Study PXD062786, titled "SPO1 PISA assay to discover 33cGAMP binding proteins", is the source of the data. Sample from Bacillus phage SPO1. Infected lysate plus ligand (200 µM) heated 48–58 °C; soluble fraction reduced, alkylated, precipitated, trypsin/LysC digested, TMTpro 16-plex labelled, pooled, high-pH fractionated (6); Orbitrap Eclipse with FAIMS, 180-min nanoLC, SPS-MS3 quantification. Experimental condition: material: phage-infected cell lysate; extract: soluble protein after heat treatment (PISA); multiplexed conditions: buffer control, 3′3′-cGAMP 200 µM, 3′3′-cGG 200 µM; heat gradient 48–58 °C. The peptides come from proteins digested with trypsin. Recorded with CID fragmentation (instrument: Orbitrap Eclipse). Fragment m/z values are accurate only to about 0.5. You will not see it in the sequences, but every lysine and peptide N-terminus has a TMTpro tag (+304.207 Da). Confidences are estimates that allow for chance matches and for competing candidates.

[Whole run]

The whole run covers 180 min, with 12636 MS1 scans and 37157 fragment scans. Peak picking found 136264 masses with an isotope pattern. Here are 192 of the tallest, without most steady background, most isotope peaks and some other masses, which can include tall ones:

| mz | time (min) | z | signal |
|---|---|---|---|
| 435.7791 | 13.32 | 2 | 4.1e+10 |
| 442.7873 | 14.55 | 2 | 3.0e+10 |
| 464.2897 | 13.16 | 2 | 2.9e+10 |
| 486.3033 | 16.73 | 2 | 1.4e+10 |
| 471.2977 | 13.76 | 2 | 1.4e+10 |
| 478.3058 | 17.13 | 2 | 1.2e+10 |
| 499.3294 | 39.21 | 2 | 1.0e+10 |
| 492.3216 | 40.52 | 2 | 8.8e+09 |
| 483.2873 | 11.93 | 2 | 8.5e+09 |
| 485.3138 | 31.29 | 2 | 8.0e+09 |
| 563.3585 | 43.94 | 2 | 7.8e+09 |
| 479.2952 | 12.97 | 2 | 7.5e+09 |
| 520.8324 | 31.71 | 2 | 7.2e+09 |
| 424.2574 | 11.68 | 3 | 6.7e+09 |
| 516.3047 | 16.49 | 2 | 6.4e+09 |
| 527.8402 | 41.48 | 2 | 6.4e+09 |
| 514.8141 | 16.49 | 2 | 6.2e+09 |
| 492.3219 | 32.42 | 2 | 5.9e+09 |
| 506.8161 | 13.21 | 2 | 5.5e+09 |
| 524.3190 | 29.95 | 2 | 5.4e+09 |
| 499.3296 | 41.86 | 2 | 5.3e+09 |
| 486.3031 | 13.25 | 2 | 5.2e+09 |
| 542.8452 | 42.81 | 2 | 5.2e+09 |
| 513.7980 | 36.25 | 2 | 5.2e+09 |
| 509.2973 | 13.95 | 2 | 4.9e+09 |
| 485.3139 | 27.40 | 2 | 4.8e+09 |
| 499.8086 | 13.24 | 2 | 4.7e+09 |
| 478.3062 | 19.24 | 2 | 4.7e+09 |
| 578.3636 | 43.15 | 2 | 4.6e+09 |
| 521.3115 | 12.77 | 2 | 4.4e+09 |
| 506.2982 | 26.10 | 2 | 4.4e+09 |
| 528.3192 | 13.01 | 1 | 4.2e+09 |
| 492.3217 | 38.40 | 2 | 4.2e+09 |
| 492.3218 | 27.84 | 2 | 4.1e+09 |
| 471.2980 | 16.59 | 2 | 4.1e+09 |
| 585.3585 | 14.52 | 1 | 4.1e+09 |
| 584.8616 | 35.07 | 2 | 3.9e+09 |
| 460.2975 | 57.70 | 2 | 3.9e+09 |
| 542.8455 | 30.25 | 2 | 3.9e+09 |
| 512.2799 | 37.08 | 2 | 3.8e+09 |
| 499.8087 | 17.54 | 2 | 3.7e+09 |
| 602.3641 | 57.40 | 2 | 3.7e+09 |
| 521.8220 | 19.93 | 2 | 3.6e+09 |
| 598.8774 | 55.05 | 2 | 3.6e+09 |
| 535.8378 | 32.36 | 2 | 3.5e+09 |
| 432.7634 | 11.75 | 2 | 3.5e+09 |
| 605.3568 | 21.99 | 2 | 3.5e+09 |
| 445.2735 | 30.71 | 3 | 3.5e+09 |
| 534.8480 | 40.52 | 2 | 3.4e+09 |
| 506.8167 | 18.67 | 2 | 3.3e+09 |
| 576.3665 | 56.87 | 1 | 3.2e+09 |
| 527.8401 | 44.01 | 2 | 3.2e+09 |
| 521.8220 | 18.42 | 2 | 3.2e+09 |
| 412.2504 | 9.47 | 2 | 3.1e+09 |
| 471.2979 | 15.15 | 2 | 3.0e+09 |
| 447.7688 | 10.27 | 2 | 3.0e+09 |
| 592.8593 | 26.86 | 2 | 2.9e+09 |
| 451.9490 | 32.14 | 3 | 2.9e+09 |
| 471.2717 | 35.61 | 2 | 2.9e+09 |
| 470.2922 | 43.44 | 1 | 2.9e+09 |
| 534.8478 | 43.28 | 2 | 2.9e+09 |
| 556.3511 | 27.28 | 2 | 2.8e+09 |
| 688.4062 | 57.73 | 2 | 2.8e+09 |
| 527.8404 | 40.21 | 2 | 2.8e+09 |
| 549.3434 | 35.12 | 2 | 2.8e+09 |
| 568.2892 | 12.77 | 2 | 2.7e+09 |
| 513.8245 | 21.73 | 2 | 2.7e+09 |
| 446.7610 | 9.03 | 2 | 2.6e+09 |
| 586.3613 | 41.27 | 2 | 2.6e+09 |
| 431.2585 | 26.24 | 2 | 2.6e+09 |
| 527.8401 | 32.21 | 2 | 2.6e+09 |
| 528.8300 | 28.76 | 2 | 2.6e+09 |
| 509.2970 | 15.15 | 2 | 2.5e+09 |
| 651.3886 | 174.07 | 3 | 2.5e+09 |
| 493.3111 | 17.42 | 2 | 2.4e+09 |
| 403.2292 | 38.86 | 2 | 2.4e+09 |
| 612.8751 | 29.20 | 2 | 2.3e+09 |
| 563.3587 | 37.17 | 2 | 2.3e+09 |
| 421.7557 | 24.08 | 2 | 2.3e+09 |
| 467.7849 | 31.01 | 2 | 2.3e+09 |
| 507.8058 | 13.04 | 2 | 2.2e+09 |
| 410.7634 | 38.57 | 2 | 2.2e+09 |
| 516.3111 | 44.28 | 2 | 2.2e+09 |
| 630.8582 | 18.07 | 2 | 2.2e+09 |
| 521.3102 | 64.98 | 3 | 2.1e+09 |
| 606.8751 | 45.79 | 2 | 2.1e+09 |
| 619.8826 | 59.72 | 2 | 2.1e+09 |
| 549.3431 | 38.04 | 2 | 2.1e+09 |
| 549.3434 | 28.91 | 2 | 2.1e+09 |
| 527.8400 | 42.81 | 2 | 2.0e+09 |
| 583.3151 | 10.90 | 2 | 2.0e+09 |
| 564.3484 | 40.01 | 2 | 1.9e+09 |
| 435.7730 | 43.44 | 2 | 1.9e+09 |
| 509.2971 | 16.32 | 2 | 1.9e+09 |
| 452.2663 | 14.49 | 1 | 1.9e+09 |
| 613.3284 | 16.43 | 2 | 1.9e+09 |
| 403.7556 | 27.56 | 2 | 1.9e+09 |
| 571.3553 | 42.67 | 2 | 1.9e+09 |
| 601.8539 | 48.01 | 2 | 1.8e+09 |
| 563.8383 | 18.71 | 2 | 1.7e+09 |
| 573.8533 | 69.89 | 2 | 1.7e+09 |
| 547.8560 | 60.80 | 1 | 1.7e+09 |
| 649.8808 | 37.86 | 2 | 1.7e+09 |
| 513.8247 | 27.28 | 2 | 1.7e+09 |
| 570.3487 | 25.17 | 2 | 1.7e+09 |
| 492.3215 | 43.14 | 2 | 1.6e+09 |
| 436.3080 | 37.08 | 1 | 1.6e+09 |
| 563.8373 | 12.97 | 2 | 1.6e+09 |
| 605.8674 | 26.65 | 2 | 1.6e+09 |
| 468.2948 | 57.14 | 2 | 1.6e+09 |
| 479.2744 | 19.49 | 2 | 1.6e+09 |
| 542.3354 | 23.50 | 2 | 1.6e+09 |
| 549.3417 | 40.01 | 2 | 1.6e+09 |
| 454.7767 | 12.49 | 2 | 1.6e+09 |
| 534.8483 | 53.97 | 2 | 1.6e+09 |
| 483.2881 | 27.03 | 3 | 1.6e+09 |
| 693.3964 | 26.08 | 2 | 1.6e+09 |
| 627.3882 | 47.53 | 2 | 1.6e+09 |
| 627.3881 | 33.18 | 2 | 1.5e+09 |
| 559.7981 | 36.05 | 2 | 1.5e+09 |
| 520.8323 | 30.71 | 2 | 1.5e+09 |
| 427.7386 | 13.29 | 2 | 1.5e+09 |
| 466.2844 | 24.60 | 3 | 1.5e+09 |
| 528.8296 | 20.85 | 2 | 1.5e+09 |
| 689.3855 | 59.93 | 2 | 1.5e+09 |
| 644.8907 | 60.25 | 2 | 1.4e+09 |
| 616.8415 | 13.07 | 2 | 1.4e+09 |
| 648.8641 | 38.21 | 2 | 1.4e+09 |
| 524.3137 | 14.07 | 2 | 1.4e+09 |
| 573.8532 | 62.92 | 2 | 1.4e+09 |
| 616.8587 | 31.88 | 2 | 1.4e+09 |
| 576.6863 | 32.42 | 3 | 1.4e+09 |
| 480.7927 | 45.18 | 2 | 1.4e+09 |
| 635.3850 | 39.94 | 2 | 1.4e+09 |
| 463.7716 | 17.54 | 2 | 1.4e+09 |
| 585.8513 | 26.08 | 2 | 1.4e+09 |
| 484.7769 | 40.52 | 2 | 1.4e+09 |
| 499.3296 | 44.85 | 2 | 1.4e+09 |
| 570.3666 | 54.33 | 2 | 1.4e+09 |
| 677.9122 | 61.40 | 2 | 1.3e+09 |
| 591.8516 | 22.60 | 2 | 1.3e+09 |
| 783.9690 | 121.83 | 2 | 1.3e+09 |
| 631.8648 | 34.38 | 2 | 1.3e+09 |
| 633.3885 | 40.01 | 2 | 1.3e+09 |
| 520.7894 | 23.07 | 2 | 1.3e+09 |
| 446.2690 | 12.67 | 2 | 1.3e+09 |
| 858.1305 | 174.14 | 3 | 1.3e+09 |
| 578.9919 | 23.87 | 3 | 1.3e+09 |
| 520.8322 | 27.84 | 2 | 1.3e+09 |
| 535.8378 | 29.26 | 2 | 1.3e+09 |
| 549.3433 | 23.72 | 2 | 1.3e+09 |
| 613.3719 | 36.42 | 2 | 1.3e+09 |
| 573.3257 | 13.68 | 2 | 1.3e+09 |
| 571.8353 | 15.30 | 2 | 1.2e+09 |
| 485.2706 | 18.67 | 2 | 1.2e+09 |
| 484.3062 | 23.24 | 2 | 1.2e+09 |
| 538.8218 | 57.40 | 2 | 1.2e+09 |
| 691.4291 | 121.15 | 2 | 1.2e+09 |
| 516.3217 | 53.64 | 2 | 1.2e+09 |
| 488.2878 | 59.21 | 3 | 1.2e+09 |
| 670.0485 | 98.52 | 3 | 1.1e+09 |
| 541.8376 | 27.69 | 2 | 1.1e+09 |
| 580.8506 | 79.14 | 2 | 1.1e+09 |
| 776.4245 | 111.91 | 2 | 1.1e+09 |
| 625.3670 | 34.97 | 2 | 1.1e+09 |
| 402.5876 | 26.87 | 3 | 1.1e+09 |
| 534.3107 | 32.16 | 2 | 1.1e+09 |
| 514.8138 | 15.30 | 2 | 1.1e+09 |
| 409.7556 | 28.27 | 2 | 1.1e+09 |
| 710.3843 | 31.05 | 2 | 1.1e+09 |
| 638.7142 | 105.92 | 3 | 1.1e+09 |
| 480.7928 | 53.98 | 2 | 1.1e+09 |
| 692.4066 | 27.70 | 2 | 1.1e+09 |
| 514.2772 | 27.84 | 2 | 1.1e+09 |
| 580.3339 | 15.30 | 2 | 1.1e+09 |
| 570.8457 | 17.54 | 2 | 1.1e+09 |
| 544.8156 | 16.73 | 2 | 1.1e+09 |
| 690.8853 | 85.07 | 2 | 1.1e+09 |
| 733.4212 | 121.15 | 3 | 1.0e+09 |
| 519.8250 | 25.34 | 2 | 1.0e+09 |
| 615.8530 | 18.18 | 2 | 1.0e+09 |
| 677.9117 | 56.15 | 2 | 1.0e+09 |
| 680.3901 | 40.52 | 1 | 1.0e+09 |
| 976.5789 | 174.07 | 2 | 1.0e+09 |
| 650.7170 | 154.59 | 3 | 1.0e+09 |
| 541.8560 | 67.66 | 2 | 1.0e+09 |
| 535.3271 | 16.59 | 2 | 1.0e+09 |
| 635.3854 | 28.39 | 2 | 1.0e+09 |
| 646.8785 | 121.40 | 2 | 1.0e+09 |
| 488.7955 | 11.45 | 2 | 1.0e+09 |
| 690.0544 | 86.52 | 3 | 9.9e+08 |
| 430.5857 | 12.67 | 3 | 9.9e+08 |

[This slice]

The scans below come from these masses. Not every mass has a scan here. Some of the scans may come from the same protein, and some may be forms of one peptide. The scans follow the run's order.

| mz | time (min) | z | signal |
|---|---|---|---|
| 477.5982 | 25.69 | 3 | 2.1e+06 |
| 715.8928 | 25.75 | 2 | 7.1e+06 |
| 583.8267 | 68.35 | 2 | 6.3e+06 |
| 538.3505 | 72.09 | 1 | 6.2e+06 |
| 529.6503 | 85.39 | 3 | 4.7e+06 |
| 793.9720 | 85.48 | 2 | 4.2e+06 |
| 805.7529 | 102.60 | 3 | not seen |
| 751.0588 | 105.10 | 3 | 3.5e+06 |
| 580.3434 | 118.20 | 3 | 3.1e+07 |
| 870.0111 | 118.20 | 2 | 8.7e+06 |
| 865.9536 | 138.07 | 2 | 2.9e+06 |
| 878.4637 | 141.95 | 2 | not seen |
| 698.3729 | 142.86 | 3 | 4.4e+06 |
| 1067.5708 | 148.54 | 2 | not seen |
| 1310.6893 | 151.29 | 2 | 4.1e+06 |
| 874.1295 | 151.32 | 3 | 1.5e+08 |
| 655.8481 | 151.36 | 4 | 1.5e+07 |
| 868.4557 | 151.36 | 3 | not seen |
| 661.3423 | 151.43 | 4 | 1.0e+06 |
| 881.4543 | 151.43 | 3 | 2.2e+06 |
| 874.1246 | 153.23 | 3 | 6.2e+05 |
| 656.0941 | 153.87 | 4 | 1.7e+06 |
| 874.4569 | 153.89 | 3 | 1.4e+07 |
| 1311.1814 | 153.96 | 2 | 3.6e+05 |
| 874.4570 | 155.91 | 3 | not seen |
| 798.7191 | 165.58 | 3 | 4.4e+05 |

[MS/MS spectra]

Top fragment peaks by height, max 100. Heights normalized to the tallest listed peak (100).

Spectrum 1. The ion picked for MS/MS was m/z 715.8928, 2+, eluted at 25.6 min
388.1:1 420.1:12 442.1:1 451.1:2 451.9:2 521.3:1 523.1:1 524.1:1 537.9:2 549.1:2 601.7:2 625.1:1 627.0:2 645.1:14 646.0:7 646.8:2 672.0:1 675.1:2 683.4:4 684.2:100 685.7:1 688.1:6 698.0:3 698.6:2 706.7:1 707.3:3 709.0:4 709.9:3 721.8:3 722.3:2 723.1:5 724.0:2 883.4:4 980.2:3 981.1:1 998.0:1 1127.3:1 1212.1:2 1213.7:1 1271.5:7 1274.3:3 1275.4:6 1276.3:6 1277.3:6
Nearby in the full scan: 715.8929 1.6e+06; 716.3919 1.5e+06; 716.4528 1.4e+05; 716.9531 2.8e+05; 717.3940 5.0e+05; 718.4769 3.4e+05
Putative peptide: M(ox)AADPSSK [90%]
Identified fragments:
y1: 451.1
b4: 709.0
b7: 980.2
b7 iso1: 981.1

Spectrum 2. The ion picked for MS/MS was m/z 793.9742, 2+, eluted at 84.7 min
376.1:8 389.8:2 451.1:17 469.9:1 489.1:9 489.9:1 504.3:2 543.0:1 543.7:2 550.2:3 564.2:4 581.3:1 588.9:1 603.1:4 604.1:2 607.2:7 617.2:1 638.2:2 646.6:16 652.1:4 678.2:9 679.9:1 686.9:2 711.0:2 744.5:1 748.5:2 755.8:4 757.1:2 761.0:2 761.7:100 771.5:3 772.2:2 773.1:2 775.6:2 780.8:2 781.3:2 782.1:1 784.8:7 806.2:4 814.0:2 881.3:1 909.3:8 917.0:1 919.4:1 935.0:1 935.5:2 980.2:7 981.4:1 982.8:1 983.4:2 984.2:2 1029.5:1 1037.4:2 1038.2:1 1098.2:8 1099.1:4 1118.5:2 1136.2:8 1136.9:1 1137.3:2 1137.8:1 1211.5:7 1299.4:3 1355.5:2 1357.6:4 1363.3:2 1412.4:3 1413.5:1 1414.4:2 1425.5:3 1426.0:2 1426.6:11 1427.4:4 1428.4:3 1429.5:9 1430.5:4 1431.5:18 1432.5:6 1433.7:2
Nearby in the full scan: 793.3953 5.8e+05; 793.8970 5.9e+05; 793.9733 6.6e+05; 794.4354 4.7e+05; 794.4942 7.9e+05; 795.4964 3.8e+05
Putative peptide: AIYEQAGVK [99%]
Identified fragments:
b1: 376.1
y1: 451.1
b2: 489.1
b2 iso1: 489.9
y2: 550.2
y3: 607.2
b3: 652.1
y4: 678.2
b4: 781.3
b4 iso1: 782.1
parent-H2O^2+: 784.8
y5: 806.2
b5: 909.3
b6: 980.2
b6 iso1: 981.4
b7: 1037.4
b7 iso1: 1038.2
y8: 1211.5

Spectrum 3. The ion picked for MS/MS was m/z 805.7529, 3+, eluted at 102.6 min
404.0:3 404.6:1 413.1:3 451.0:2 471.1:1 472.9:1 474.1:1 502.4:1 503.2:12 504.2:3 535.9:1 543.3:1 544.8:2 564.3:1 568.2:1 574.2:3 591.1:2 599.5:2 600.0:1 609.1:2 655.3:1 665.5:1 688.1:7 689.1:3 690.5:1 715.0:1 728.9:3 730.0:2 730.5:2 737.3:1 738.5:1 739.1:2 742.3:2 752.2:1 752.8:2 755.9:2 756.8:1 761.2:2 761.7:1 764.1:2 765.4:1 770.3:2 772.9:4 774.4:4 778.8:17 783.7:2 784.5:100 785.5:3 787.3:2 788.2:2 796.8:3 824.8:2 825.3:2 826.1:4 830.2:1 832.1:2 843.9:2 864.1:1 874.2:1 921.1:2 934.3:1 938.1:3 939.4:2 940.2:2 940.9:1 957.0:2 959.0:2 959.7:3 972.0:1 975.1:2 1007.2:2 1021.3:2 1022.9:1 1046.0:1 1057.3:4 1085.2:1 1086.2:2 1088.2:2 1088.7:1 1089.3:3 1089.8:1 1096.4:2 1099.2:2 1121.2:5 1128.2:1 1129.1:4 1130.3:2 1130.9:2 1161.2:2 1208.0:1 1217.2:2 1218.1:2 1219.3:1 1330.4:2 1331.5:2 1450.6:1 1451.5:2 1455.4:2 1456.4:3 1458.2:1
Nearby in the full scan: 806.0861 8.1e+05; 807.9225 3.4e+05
Putative peptide: VVPETEEEIM(ox)LHNTAVQR [99%]
Identified fragments:
b1: 404.0
y7^2+: 413.1
b2: 503.2
b2 iso1: 504.2
y5: 574.2
y6: 688.1
y6 iso1: 689.1
y13-H2O^2+: 784.5
y7: 825.3
y14^2+: 843.9
b7: 1088.2
b8: 1217.2
b8 iso1: 1218.1
y12: 1456.4

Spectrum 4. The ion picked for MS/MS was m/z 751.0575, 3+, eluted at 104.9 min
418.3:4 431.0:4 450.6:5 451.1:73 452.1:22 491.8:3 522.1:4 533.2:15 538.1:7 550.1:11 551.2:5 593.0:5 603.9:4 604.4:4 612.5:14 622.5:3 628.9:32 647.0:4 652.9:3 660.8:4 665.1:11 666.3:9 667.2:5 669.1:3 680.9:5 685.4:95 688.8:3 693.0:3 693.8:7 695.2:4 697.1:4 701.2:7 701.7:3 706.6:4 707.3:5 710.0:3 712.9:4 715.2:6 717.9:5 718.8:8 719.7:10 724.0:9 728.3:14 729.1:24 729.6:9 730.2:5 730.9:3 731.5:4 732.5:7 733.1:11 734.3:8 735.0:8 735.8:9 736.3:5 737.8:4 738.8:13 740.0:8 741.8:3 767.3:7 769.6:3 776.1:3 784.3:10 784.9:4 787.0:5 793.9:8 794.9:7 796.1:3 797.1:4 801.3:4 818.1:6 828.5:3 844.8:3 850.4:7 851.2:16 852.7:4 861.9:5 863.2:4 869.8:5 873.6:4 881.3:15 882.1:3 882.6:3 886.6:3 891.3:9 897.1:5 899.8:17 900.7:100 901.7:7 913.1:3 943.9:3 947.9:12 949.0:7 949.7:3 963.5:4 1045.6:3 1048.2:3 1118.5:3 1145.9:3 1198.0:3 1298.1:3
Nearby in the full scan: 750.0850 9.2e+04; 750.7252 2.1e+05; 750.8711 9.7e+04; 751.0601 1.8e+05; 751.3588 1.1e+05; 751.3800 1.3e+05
Putative peptide: AYEVSSDEAISEDVK with an M+1 precursor [85%]
Identified fragments:
y1: 451.1
y1 iso1: 452.1
y7^2+ or y2-NH3: 533.2
y2: 550.1
y2 iso1: 551.2
b9^2+: 628.9
y3: 665.1
b10^2+: 685.4
b11-H2O^2+: 719.7
b11^2+: 729.1
b4: 767.3
b12-H2O^2+: 784.3
b13^2+: 851.2
y5: 881.3
b14-H2O^2+: 891.3
b14^2+: 900.7

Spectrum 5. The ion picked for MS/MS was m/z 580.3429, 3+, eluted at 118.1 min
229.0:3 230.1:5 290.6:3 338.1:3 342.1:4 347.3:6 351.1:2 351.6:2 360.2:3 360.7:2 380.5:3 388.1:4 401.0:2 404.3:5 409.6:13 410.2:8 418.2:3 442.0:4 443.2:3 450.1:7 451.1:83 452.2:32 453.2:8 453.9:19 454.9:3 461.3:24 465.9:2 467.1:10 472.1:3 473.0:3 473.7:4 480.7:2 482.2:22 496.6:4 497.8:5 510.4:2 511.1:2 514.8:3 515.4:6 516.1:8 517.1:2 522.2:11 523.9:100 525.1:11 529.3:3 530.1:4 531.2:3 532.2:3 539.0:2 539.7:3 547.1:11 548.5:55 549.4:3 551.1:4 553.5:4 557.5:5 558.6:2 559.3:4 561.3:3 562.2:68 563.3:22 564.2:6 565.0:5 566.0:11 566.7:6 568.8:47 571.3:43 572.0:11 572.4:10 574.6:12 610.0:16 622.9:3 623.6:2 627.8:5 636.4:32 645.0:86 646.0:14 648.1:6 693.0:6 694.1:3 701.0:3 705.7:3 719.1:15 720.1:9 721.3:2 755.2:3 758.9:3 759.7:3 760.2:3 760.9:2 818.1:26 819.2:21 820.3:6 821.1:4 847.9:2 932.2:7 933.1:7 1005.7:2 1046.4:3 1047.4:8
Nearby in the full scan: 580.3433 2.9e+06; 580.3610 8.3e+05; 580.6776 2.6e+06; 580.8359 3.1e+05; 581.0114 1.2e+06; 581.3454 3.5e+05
Putative peptide: LETAVNNLEK [99%]
Identified fragments:
b5^2+: 409.6
b1: 418.2
y1: 451.1
y1 iso1: 452.2
y5^2+: 461.3
b6^2+: 467.1
b7^2+: 523.9
b2: 547.1
b8-H2O^2+: 571.3
b9^2+: 645.0
b3: 648.1
b4: 719.1
b5: 818.1
b7: 1046.4

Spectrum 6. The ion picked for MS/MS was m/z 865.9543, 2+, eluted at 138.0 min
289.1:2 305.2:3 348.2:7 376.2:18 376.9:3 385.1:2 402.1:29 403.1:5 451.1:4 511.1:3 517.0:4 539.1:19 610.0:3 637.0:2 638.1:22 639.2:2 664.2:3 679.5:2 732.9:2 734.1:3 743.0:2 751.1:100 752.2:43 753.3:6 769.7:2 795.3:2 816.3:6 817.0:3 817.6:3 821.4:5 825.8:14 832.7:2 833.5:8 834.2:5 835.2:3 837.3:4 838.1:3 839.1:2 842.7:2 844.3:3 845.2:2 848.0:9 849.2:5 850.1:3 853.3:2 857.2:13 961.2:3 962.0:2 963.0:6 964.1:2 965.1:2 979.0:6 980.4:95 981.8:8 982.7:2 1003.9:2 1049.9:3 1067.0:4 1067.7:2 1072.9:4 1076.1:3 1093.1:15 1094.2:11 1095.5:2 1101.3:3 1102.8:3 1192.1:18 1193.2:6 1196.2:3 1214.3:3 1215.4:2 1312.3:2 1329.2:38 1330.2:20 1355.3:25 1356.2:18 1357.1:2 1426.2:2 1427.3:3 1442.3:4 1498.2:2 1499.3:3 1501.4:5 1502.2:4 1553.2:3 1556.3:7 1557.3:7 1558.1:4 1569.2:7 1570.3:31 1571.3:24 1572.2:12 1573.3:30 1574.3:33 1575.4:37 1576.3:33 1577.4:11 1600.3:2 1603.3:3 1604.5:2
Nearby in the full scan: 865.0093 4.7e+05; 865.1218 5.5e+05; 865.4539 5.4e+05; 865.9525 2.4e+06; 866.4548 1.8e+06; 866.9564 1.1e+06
Putative peptide: AYVNIDSFDINR [99%]
Identified fragments:
y2: 289.1
b1 or y6^2+: 376.2
y3-NH3: 385.1
y3: 402.1
y3 iso1: 403.1
a2: 511.1
y4: 517.0
b2: 539.1
a3: 610.0
b3: 638.1
b3 iso1: 639.2
y5: 664.2
y6: 751.1
a5: 837.3
y7-H2O or b5-NH3: 848.0
y8-H2O: 961.2
y8-H2O iso1: 962.0
b6: 980.4
y9: 1093.1
y9 iso1: 1094.2
y10: 1192.1
y10 iso1: 1193.2
b8: 1214.3
b8 iso1: 1215.4
b9: 1329.2
b9 iso1: 1330.2
y11: 1355.3
y11 iso1: 1356.2

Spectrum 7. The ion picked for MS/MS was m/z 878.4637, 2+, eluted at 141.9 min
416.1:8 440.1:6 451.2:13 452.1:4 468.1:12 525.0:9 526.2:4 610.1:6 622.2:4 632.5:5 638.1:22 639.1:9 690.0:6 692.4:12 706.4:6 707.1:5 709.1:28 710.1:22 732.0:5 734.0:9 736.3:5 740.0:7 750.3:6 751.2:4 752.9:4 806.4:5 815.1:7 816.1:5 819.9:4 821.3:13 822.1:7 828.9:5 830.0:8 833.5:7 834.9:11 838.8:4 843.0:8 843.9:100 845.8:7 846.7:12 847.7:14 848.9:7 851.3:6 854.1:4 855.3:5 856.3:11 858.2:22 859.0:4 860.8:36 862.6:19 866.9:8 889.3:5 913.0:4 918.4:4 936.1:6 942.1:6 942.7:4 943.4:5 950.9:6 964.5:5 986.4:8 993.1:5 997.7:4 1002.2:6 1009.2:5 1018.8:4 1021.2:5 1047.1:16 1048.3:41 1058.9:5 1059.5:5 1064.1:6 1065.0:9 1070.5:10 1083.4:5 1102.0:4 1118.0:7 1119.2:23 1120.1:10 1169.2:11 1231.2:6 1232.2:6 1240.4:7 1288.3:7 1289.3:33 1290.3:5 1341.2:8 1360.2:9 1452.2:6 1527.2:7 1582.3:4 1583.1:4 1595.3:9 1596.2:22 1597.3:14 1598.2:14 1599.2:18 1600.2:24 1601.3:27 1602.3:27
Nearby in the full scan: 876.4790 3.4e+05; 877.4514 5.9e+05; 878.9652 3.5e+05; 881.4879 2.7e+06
Putative peptide: YGLAPEEFEAAVR [90%]
Identified fragments:
y4: 416.1
a1: 440.1
b1: 468.1
b2: 525.0
b2 iso1: 526.2
a3: 610.1
b3: 638.1
b3 iso1: 639.1
y6: 692.4
b4: 709.1
b5: 806.4
y7: 821.3
y7 iso1: 822.1
y9: 1047.1

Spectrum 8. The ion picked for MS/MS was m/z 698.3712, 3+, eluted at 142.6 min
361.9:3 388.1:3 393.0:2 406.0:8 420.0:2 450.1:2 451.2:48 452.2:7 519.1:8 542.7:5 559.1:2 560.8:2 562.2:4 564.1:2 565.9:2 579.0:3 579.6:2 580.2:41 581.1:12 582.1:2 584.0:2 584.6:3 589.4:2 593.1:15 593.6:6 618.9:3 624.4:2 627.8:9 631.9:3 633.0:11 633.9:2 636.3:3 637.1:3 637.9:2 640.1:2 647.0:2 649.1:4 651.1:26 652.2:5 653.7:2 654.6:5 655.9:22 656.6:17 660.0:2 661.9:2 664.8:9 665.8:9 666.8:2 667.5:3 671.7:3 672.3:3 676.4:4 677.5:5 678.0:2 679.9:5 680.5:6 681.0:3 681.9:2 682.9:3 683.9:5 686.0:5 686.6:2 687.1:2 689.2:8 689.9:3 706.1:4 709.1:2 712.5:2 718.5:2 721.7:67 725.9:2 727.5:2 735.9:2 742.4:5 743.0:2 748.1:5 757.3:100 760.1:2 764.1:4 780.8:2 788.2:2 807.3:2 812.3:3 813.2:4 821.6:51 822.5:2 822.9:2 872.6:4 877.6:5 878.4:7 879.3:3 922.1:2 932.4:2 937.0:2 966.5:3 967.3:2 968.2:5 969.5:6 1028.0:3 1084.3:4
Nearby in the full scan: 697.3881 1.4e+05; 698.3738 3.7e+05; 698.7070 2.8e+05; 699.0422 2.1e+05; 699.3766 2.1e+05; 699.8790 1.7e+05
Putative peptide: M(ox)NIEEFTSGLAEK [99%]
Identified fragments:
y1: 451.2
y2: 580.2
y2 iso1: 581.1
b7^2+: 593.1
b8-H2O^2+: 627.8
y3 or a3: 651.1
b9-H2O^2+ or b9-NH3^2+: 656.6
b9^2+: 665.8
b10^2+: 721.7
b11^2+: 757.3

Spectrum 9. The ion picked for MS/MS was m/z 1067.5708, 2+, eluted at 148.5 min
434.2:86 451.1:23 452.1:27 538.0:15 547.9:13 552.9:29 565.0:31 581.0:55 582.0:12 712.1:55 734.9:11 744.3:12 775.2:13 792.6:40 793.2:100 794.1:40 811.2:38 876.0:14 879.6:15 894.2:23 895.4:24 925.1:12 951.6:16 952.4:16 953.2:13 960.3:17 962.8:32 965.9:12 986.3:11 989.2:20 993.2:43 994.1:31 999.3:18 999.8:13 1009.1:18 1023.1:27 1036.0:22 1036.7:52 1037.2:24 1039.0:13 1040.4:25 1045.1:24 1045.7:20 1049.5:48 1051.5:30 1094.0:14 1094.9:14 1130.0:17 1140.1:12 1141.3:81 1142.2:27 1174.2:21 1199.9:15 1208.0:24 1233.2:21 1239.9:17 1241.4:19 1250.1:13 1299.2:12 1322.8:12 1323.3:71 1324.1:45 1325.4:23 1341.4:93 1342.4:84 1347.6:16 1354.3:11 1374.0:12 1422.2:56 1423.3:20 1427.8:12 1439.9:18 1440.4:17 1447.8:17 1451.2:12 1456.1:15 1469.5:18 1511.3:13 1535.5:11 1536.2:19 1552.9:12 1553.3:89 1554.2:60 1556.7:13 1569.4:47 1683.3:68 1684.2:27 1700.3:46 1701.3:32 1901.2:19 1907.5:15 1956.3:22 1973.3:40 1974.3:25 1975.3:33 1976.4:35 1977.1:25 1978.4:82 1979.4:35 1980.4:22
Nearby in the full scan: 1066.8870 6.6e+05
Putative peptide: EFPDTVTNDVFNK [99%]
Identified fragments:
y1: 451.1
y2-NH3: 547.9
a2: 552.9
y2: 565.0
b2: 581.0
b2 iso1: 582.0
y3: 712.1
b4-H2O: 775.2
b4 or y4-H2O: 793.2
y4: 811.2
b5: 894.2
b6: 993.2
b6 iso1: 994.1
y6-NH3: 1023.1
y6: 1040.4
y7: 1141.3
y7 iso1: 1142.2
b9: 1323.3
b9 iso1: 1324.1
y9: 1341.4
y9 iso1: 1342.4
b10: 1422.2
b10 iso1: 1423.3
y11-H2O: 1535.5
y11: 1553.3
y11 iso1: 1554.2
b11: 1569.4
b12: 1683.3
b12 iso1: 1684.2

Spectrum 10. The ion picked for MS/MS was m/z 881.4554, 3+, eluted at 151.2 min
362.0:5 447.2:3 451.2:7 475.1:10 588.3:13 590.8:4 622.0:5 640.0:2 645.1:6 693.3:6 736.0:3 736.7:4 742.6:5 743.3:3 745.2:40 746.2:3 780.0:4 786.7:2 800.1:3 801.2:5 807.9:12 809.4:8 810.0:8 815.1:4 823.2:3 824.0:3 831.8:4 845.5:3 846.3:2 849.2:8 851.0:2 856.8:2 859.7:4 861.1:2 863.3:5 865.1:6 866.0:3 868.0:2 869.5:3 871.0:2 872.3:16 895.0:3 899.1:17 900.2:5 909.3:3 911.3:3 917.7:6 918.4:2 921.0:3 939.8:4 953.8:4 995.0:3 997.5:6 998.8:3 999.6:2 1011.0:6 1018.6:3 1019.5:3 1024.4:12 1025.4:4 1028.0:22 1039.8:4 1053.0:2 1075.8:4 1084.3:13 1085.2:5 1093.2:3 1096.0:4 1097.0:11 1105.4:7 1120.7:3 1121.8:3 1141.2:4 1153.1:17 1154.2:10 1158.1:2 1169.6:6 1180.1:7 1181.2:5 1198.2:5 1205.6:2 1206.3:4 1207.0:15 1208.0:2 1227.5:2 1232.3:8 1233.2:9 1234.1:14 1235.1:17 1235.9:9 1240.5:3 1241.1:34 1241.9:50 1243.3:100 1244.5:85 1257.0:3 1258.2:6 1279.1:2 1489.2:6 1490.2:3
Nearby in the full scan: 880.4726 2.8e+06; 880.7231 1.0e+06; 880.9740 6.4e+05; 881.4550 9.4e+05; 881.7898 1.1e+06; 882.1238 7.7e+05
Putative peptide: GILGYSEEPLVSGDYNGNK + a sodium ion in place of a proton (+21.982 Da) (site open) [90%]
Identified fragments:
b1: 362.0
a2: 447.2
y1: 451.2
b2: 475.1
b3: 588.3
y11^2+: 745.2
b14^2+: 872.3
y5: 899.1
y5 iso1: 900.2
b7: 1024.4
b7 iso1: 1025.4
y16^2+: 1028.0
y17^2+: 1084.3
b18^2+: 1097.0
b9-H2O: 1232.3

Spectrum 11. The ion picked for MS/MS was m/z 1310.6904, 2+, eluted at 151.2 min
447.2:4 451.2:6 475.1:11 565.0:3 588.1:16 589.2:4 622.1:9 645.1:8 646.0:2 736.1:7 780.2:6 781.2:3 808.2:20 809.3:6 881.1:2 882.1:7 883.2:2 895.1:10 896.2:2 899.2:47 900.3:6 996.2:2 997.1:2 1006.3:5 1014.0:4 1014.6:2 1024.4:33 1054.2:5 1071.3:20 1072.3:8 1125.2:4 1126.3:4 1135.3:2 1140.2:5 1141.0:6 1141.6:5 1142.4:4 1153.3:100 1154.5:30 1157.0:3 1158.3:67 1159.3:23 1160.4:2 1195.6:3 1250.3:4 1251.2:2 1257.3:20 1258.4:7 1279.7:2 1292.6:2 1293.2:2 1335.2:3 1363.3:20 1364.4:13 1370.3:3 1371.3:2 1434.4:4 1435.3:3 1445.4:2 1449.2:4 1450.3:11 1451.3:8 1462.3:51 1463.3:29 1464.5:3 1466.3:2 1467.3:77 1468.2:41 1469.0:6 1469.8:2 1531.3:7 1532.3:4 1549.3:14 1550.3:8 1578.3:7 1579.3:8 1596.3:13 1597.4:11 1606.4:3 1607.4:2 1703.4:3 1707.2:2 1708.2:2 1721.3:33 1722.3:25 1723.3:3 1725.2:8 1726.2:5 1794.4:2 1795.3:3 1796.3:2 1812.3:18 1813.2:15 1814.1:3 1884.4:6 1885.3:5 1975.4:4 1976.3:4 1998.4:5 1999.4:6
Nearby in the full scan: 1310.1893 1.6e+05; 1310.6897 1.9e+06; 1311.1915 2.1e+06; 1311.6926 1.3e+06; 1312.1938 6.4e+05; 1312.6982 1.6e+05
Against scan 10, this peptide measures about 21.98 Da lighter. Shared peaks include that scan's b2, b3, b7, y1 and y5.
Putative peptide: GILGYSEEPLVSGDYNGNK [99%]
Identified fragments:
y1: 451.2
b2: 475.1
y2: 565.0
b3: 588.1
b3 iso1: 589.2
y3: 622.1
b4: 645.1
b4 iso1: 646.0
y4: 736.1
a5: 780.2
b5: 808.2
b5 iso1: 809.3
y5-H2O: 881.1
b6: 895.1
b6 iso1: 896.2
y5: 899.2
y5 iso1: 900.3
b7-H2O: 1006.3
b7: 1024.4
y7-NH3: 1054.2
y7: 1071.3
y7 iso1: 1072.3
a8: 1125.2
b8-H2O: 1135.3
y8-H2O: 1140.2
b8: 1153.3
b8 iso1: 1154.5
y8: 1158.3
y8 iso1: 1159.3
b9: 1250.3
b9 iso1: 1251.2
y9: 1257.3
y9 iso1: 1258.4
b10: 1363.3
b10 iso1: 1364.4
b11: 1462.3
b11 iso1: 1463.3
y11: 1467.3
y11 iso1: 1468.2
b12: 1549.3
b12 iso1: 1550.3
b13: 1606.4
b13 iso1: 1607.4

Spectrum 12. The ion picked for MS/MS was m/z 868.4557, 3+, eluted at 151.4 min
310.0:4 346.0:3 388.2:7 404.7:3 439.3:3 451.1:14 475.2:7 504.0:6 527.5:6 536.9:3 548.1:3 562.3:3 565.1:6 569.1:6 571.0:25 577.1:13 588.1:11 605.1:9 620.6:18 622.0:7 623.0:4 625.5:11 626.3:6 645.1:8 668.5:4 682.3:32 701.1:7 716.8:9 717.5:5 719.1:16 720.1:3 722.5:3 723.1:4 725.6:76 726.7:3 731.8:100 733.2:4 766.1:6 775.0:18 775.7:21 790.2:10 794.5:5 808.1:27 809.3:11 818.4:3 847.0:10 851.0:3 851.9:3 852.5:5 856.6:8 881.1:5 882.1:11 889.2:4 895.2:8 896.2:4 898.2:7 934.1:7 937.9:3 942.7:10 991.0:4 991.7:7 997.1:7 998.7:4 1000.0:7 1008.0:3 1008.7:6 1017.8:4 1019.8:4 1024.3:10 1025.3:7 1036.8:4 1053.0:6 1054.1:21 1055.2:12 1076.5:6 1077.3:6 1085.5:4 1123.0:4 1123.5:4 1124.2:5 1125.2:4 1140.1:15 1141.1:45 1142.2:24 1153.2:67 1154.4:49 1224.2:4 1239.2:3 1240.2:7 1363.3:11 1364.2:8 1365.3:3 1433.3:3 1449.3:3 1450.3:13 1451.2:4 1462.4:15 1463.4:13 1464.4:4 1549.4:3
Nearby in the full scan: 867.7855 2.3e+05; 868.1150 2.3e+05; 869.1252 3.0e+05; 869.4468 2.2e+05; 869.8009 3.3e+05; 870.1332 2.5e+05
Relative to scan 11, this peptide measures about 17.02 Da lighter. Recurring here: scan 11's b7, b8, b10, b11, b12, y1, y2 and y3. Shifted by that mass: scan 11's y4 to 719.1, y5 to 882.1, y7 to 1054.1, y8 to 1141.1, y9 to 1240.2.
Putative peptide: GILGYSEEPLVSGDYN(-nh3)GNK [50%] or GILGYSEEPLVSGDYNGN(-nh3)K [20%]
Positional isomers that this scan does not fully resolve.
Identified fragments under the best match:
y1: 451.1
y2: 565.1
y8^2+ or b3-NH3: 571.0
b8^2+: 577.1
b3: 588.1
y3-NH3: 605.1
y9^2+: 620.6
y3: 622.0
y3 iso1: 623.0
b9^2+: 625.5
b4: 645.1
b10^2+: 682.3
y4-H2O: 701.1
y11-H2O^2+: 716.8
y4: 719.1
y4 iso1: 720.1
y11^2+: 725.6
b11^2+: 731.8
b12^2+: 775.7
y12^2+ or b5-H2O: 790.2
b5: 808.1
b5 iso1: 809.3
y5: 882.1
b6: 895.2
b6 iso1: 896.2
y14^2+: 898.2
b15^2+: 942.7
y6: 997.1
b7: 1024.3
b7 iso1: 1025.3
y7: 1054.1
y7 iso1: 1055.2
y8-NH3: 1124.2
y8-NH3 iso1: 1125.2
y8: 1141.1
y8 iso1: 1142.2
b8: 1153.2
y9: 1240.2
b10: 1363.3
b10 iso1: 1364.2
y11: 1450.3
y11 iso1: 1451.2
b11: 1462.4
b11 iso1: 1463.4
b12: 1549.4

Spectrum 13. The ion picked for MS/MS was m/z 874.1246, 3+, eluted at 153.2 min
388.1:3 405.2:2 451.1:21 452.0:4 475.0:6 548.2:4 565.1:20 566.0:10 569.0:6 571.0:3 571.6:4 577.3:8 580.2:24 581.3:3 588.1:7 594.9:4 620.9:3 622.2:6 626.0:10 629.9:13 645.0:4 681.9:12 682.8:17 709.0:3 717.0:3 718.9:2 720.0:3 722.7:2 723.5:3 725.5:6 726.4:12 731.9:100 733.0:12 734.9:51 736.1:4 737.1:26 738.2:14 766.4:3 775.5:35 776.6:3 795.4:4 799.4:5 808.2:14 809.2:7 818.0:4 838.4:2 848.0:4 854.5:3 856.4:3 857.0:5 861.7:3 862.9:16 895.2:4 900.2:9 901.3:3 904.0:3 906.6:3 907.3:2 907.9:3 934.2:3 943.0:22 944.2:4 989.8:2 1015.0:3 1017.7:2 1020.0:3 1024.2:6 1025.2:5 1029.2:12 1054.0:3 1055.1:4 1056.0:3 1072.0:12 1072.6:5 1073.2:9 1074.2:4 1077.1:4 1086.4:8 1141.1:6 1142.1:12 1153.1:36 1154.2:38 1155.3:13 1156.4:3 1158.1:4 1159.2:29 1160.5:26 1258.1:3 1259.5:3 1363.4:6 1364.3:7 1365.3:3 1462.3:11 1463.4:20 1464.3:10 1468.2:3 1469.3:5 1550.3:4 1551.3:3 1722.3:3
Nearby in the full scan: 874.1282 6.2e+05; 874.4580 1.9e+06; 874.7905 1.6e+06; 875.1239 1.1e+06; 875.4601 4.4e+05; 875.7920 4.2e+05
Same neutral mass as scan 11, in a different charge state, but 2 min later. The peaks in common include scan 11's b2, b3, b5, b6, y1, y2 and y3.
Putative peptide: GILGYSEEPLVSGDYNGNK [90%]
Identified fragments:
y1: 451.1
y1 iso1: 452.0
b2: 475.0
y2-NH3: 548.2
y2: 565.1
y2 iso1: 566.0
b8^2+: 577.3
b3: 588.1
y3: 622.2
b9^2+: 626.0
b10^2+: 682.8
b11^2+: 731.9
b12^2+: 775.5
b5: 808.2
b5 iso1: 809.2
b6: 895.2
b15^2+: 943.0

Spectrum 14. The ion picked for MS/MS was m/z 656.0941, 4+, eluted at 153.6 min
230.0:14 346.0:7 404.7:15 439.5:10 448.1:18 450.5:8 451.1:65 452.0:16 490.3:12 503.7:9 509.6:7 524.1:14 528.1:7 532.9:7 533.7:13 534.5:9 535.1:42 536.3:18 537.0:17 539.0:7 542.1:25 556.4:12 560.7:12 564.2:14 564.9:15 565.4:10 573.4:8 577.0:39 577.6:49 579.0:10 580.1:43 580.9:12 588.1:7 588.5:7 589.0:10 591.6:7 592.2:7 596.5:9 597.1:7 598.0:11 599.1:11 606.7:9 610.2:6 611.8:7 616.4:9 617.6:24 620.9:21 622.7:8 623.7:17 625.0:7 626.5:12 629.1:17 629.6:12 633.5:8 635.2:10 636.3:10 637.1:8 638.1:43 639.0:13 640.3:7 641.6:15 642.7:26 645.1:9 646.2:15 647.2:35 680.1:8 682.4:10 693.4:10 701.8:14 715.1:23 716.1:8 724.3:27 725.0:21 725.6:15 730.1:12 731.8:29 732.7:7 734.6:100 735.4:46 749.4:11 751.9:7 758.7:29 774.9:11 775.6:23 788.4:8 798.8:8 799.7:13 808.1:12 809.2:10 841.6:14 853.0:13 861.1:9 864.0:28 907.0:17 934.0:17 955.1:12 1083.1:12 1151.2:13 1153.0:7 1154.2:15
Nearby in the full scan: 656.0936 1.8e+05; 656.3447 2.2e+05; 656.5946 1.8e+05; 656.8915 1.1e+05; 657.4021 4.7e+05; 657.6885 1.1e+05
Against scan 13, this peptide measures about 1.00 Da heavier. The peaks in common include that scan's b3, b10^2+ and b12^2+.
Putative peptide: GILGYSEEPLVSGDYN(deam)GNK [85%] or GILGYSEEPLVSGDYNGN(deam)K [10%]
Positional isomers that this scan does not fully resolve.
Identified fragments under the best match:
y1 or y5^2+: 451.1
b3: 588.5
b10^2+: 682.4
y11^2+: 734.6
b12^2+: 775.6
y12^2+: 799.7
y13^2+: 864.0

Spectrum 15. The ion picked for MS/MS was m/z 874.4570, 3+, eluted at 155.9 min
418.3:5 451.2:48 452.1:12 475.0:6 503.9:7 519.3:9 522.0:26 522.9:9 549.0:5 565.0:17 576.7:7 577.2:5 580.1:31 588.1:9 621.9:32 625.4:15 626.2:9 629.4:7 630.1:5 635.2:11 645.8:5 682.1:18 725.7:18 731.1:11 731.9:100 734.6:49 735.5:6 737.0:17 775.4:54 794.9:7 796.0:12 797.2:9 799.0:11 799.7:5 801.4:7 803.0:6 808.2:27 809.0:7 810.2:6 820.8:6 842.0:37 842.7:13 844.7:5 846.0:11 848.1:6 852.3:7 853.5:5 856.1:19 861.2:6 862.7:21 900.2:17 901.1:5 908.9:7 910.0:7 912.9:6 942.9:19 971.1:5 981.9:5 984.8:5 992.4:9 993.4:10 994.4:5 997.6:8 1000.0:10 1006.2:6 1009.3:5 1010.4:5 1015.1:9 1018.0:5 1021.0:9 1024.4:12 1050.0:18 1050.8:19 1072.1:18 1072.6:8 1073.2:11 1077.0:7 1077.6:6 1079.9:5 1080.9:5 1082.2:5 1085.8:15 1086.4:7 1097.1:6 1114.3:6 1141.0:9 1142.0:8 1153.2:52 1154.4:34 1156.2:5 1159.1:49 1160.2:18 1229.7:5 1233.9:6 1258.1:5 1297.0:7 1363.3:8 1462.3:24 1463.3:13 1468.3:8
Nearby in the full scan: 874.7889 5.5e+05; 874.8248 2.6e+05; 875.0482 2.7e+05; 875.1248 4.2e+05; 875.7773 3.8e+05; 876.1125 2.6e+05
Same neutral mass as scan 14, at another charge, but 2 min later. Recurring here: scan 14's b3, b10^2+, b12^2+ and y11^2+.
Putative peptide: GILGYSEEPLVSGDYN(deam)GNK [90%] or GILGYSEEPLVSGDYNGN(deam)K [5%]
Positional isomers that this scan does not fully resolve.
Identified fragments under the best match:
y1: 451.2
y1 iso1: 452.1
b2: 475.0
y2: 565.0
y8^2+: 580.1
b3: 588.1
y3: 621.9
b9^2+: 625.4
y9^2+: 629.4
b10^2+: 682.1
y11-H2O^2+: 725.7
b11^2+: 731.9
y11^2+: 734.6
y4: 737.0
b12^2+: 775.4
y12^2+: 799.0
b5: 808.2
b14^2+: 861.2
y5: 900.2
y5 iso1: 901.1
b15^2+: 942.9
b16^2+: 1000.0
b7-H2O: 1006.2
y6: 1015.1
y7: 1072.1
b18^2+: 1085.8
b8: 1153.2
b8 iso1: 1154.4
y8: 1159.1
y8 iso1: 1160.2
y9: 1258.1
b10: 1363.3
b11: 1462.3
b11 iso1: 1463.3
y11: 1468.3

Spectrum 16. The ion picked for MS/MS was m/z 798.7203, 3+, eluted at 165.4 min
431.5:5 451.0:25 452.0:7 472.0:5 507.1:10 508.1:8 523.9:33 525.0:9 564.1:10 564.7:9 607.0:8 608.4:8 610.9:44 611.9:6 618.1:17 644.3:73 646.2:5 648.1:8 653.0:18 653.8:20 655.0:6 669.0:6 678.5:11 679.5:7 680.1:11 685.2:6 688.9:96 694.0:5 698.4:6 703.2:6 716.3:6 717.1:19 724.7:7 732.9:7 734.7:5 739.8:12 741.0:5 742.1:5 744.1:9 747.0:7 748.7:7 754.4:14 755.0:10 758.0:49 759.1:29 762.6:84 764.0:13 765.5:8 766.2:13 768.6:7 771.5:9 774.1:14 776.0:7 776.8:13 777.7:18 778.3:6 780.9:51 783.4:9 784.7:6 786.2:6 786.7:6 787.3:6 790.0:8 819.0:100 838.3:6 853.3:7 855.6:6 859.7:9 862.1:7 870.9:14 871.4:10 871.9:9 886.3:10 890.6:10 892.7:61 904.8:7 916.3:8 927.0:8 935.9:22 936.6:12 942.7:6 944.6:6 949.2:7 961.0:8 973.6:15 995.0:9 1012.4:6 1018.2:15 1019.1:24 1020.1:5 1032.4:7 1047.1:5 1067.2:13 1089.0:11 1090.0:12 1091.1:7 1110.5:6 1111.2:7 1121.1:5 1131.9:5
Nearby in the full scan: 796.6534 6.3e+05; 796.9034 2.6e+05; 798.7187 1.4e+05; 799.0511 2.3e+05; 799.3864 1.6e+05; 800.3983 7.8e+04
Putative peptide: TTPEEVGDTAAFLFSDM(ox)SR [99%]
Identified fragments:
b2: 507.1
y4: 523.9
y4 iso1: 525.0
y5: 610.9
y5 iso1: 611.9
b10-H2O^2+: 644.3
b10^2+: 653.0
b11^2+ or y12^2+: 688.9
y13^2+: 717.1
y6: 758.0
y6 iso1: 759.1
b12^2+: 762.6
b13^2+: 819.0
b5: 862.1
b14^2+: 892.7
b15^2+: 935.9
y18^2+: 995.0
y8 or b7: 1018.2

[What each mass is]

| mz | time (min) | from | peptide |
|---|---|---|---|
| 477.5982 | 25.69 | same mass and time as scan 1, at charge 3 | M(ox)AADPSSK |
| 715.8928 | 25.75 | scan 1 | M(ox)AADPSSK |
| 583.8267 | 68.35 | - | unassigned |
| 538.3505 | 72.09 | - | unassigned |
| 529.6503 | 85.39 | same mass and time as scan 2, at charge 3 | AIYEQAGVK |
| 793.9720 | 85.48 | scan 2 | AIYEQAGVK |
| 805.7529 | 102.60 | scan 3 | VVPETEEEIM(ox)LHNTAVQR |
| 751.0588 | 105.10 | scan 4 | AYEVSSDEAISEDVK with an M+1 precursor |
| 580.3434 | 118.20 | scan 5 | LETAVNNLEK |
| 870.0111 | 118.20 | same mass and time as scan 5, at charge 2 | LETAVNNLEK |
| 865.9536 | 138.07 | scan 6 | AYVNIDSFDINR |
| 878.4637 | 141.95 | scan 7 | YGLAPEEFEAAVR |
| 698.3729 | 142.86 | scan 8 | M(ox)NIEEFTSGLAEK |
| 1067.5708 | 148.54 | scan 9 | EFPDTVTNDVFNK |
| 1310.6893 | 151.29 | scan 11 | GILGYSEEPLVSGDYNGNK |
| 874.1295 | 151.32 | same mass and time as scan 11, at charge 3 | GILGYSEEPLVSGDYNGNK |
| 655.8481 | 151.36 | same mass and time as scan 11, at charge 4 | GILGYSEEPLVSGDYNGNK |
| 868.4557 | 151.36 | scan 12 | GILGYSEEPLVSGDYN(-nh3)GNK (uncertain) |
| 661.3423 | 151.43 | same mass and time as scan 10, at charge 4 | GILGYSEEPLVSGDYNGNK + a sodium ion in place of a proton (+21.982 Da) (site open) |
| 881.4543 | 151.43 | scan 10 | GILGYSEEPLVSGDYNGNK + a sodium ion in place of a proton (+21.982 Da) (site open) |
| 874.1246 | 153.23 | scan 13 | GILGYSEEPLVSGDYNGNK |
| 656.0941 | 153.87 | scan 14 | GILGYSEEPLVSGDYN(deam)GNK (site uncertain) |
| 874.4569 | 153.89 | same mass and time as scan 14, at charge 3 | GILGYSEEPLVSGDYN(deam)GNK (site uncertain) |
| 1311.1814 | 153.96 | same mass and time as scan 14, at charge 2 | GILGYSEEPLVSGDYN(deam)GNK (site uncertain) |
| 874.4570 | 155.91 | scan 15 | GILGYSEEPLVSGDYN(deam)GNK (site uncertain) |
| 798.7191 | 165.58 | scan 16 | TTPEEVGDTAAFLFSDM(ox)SR |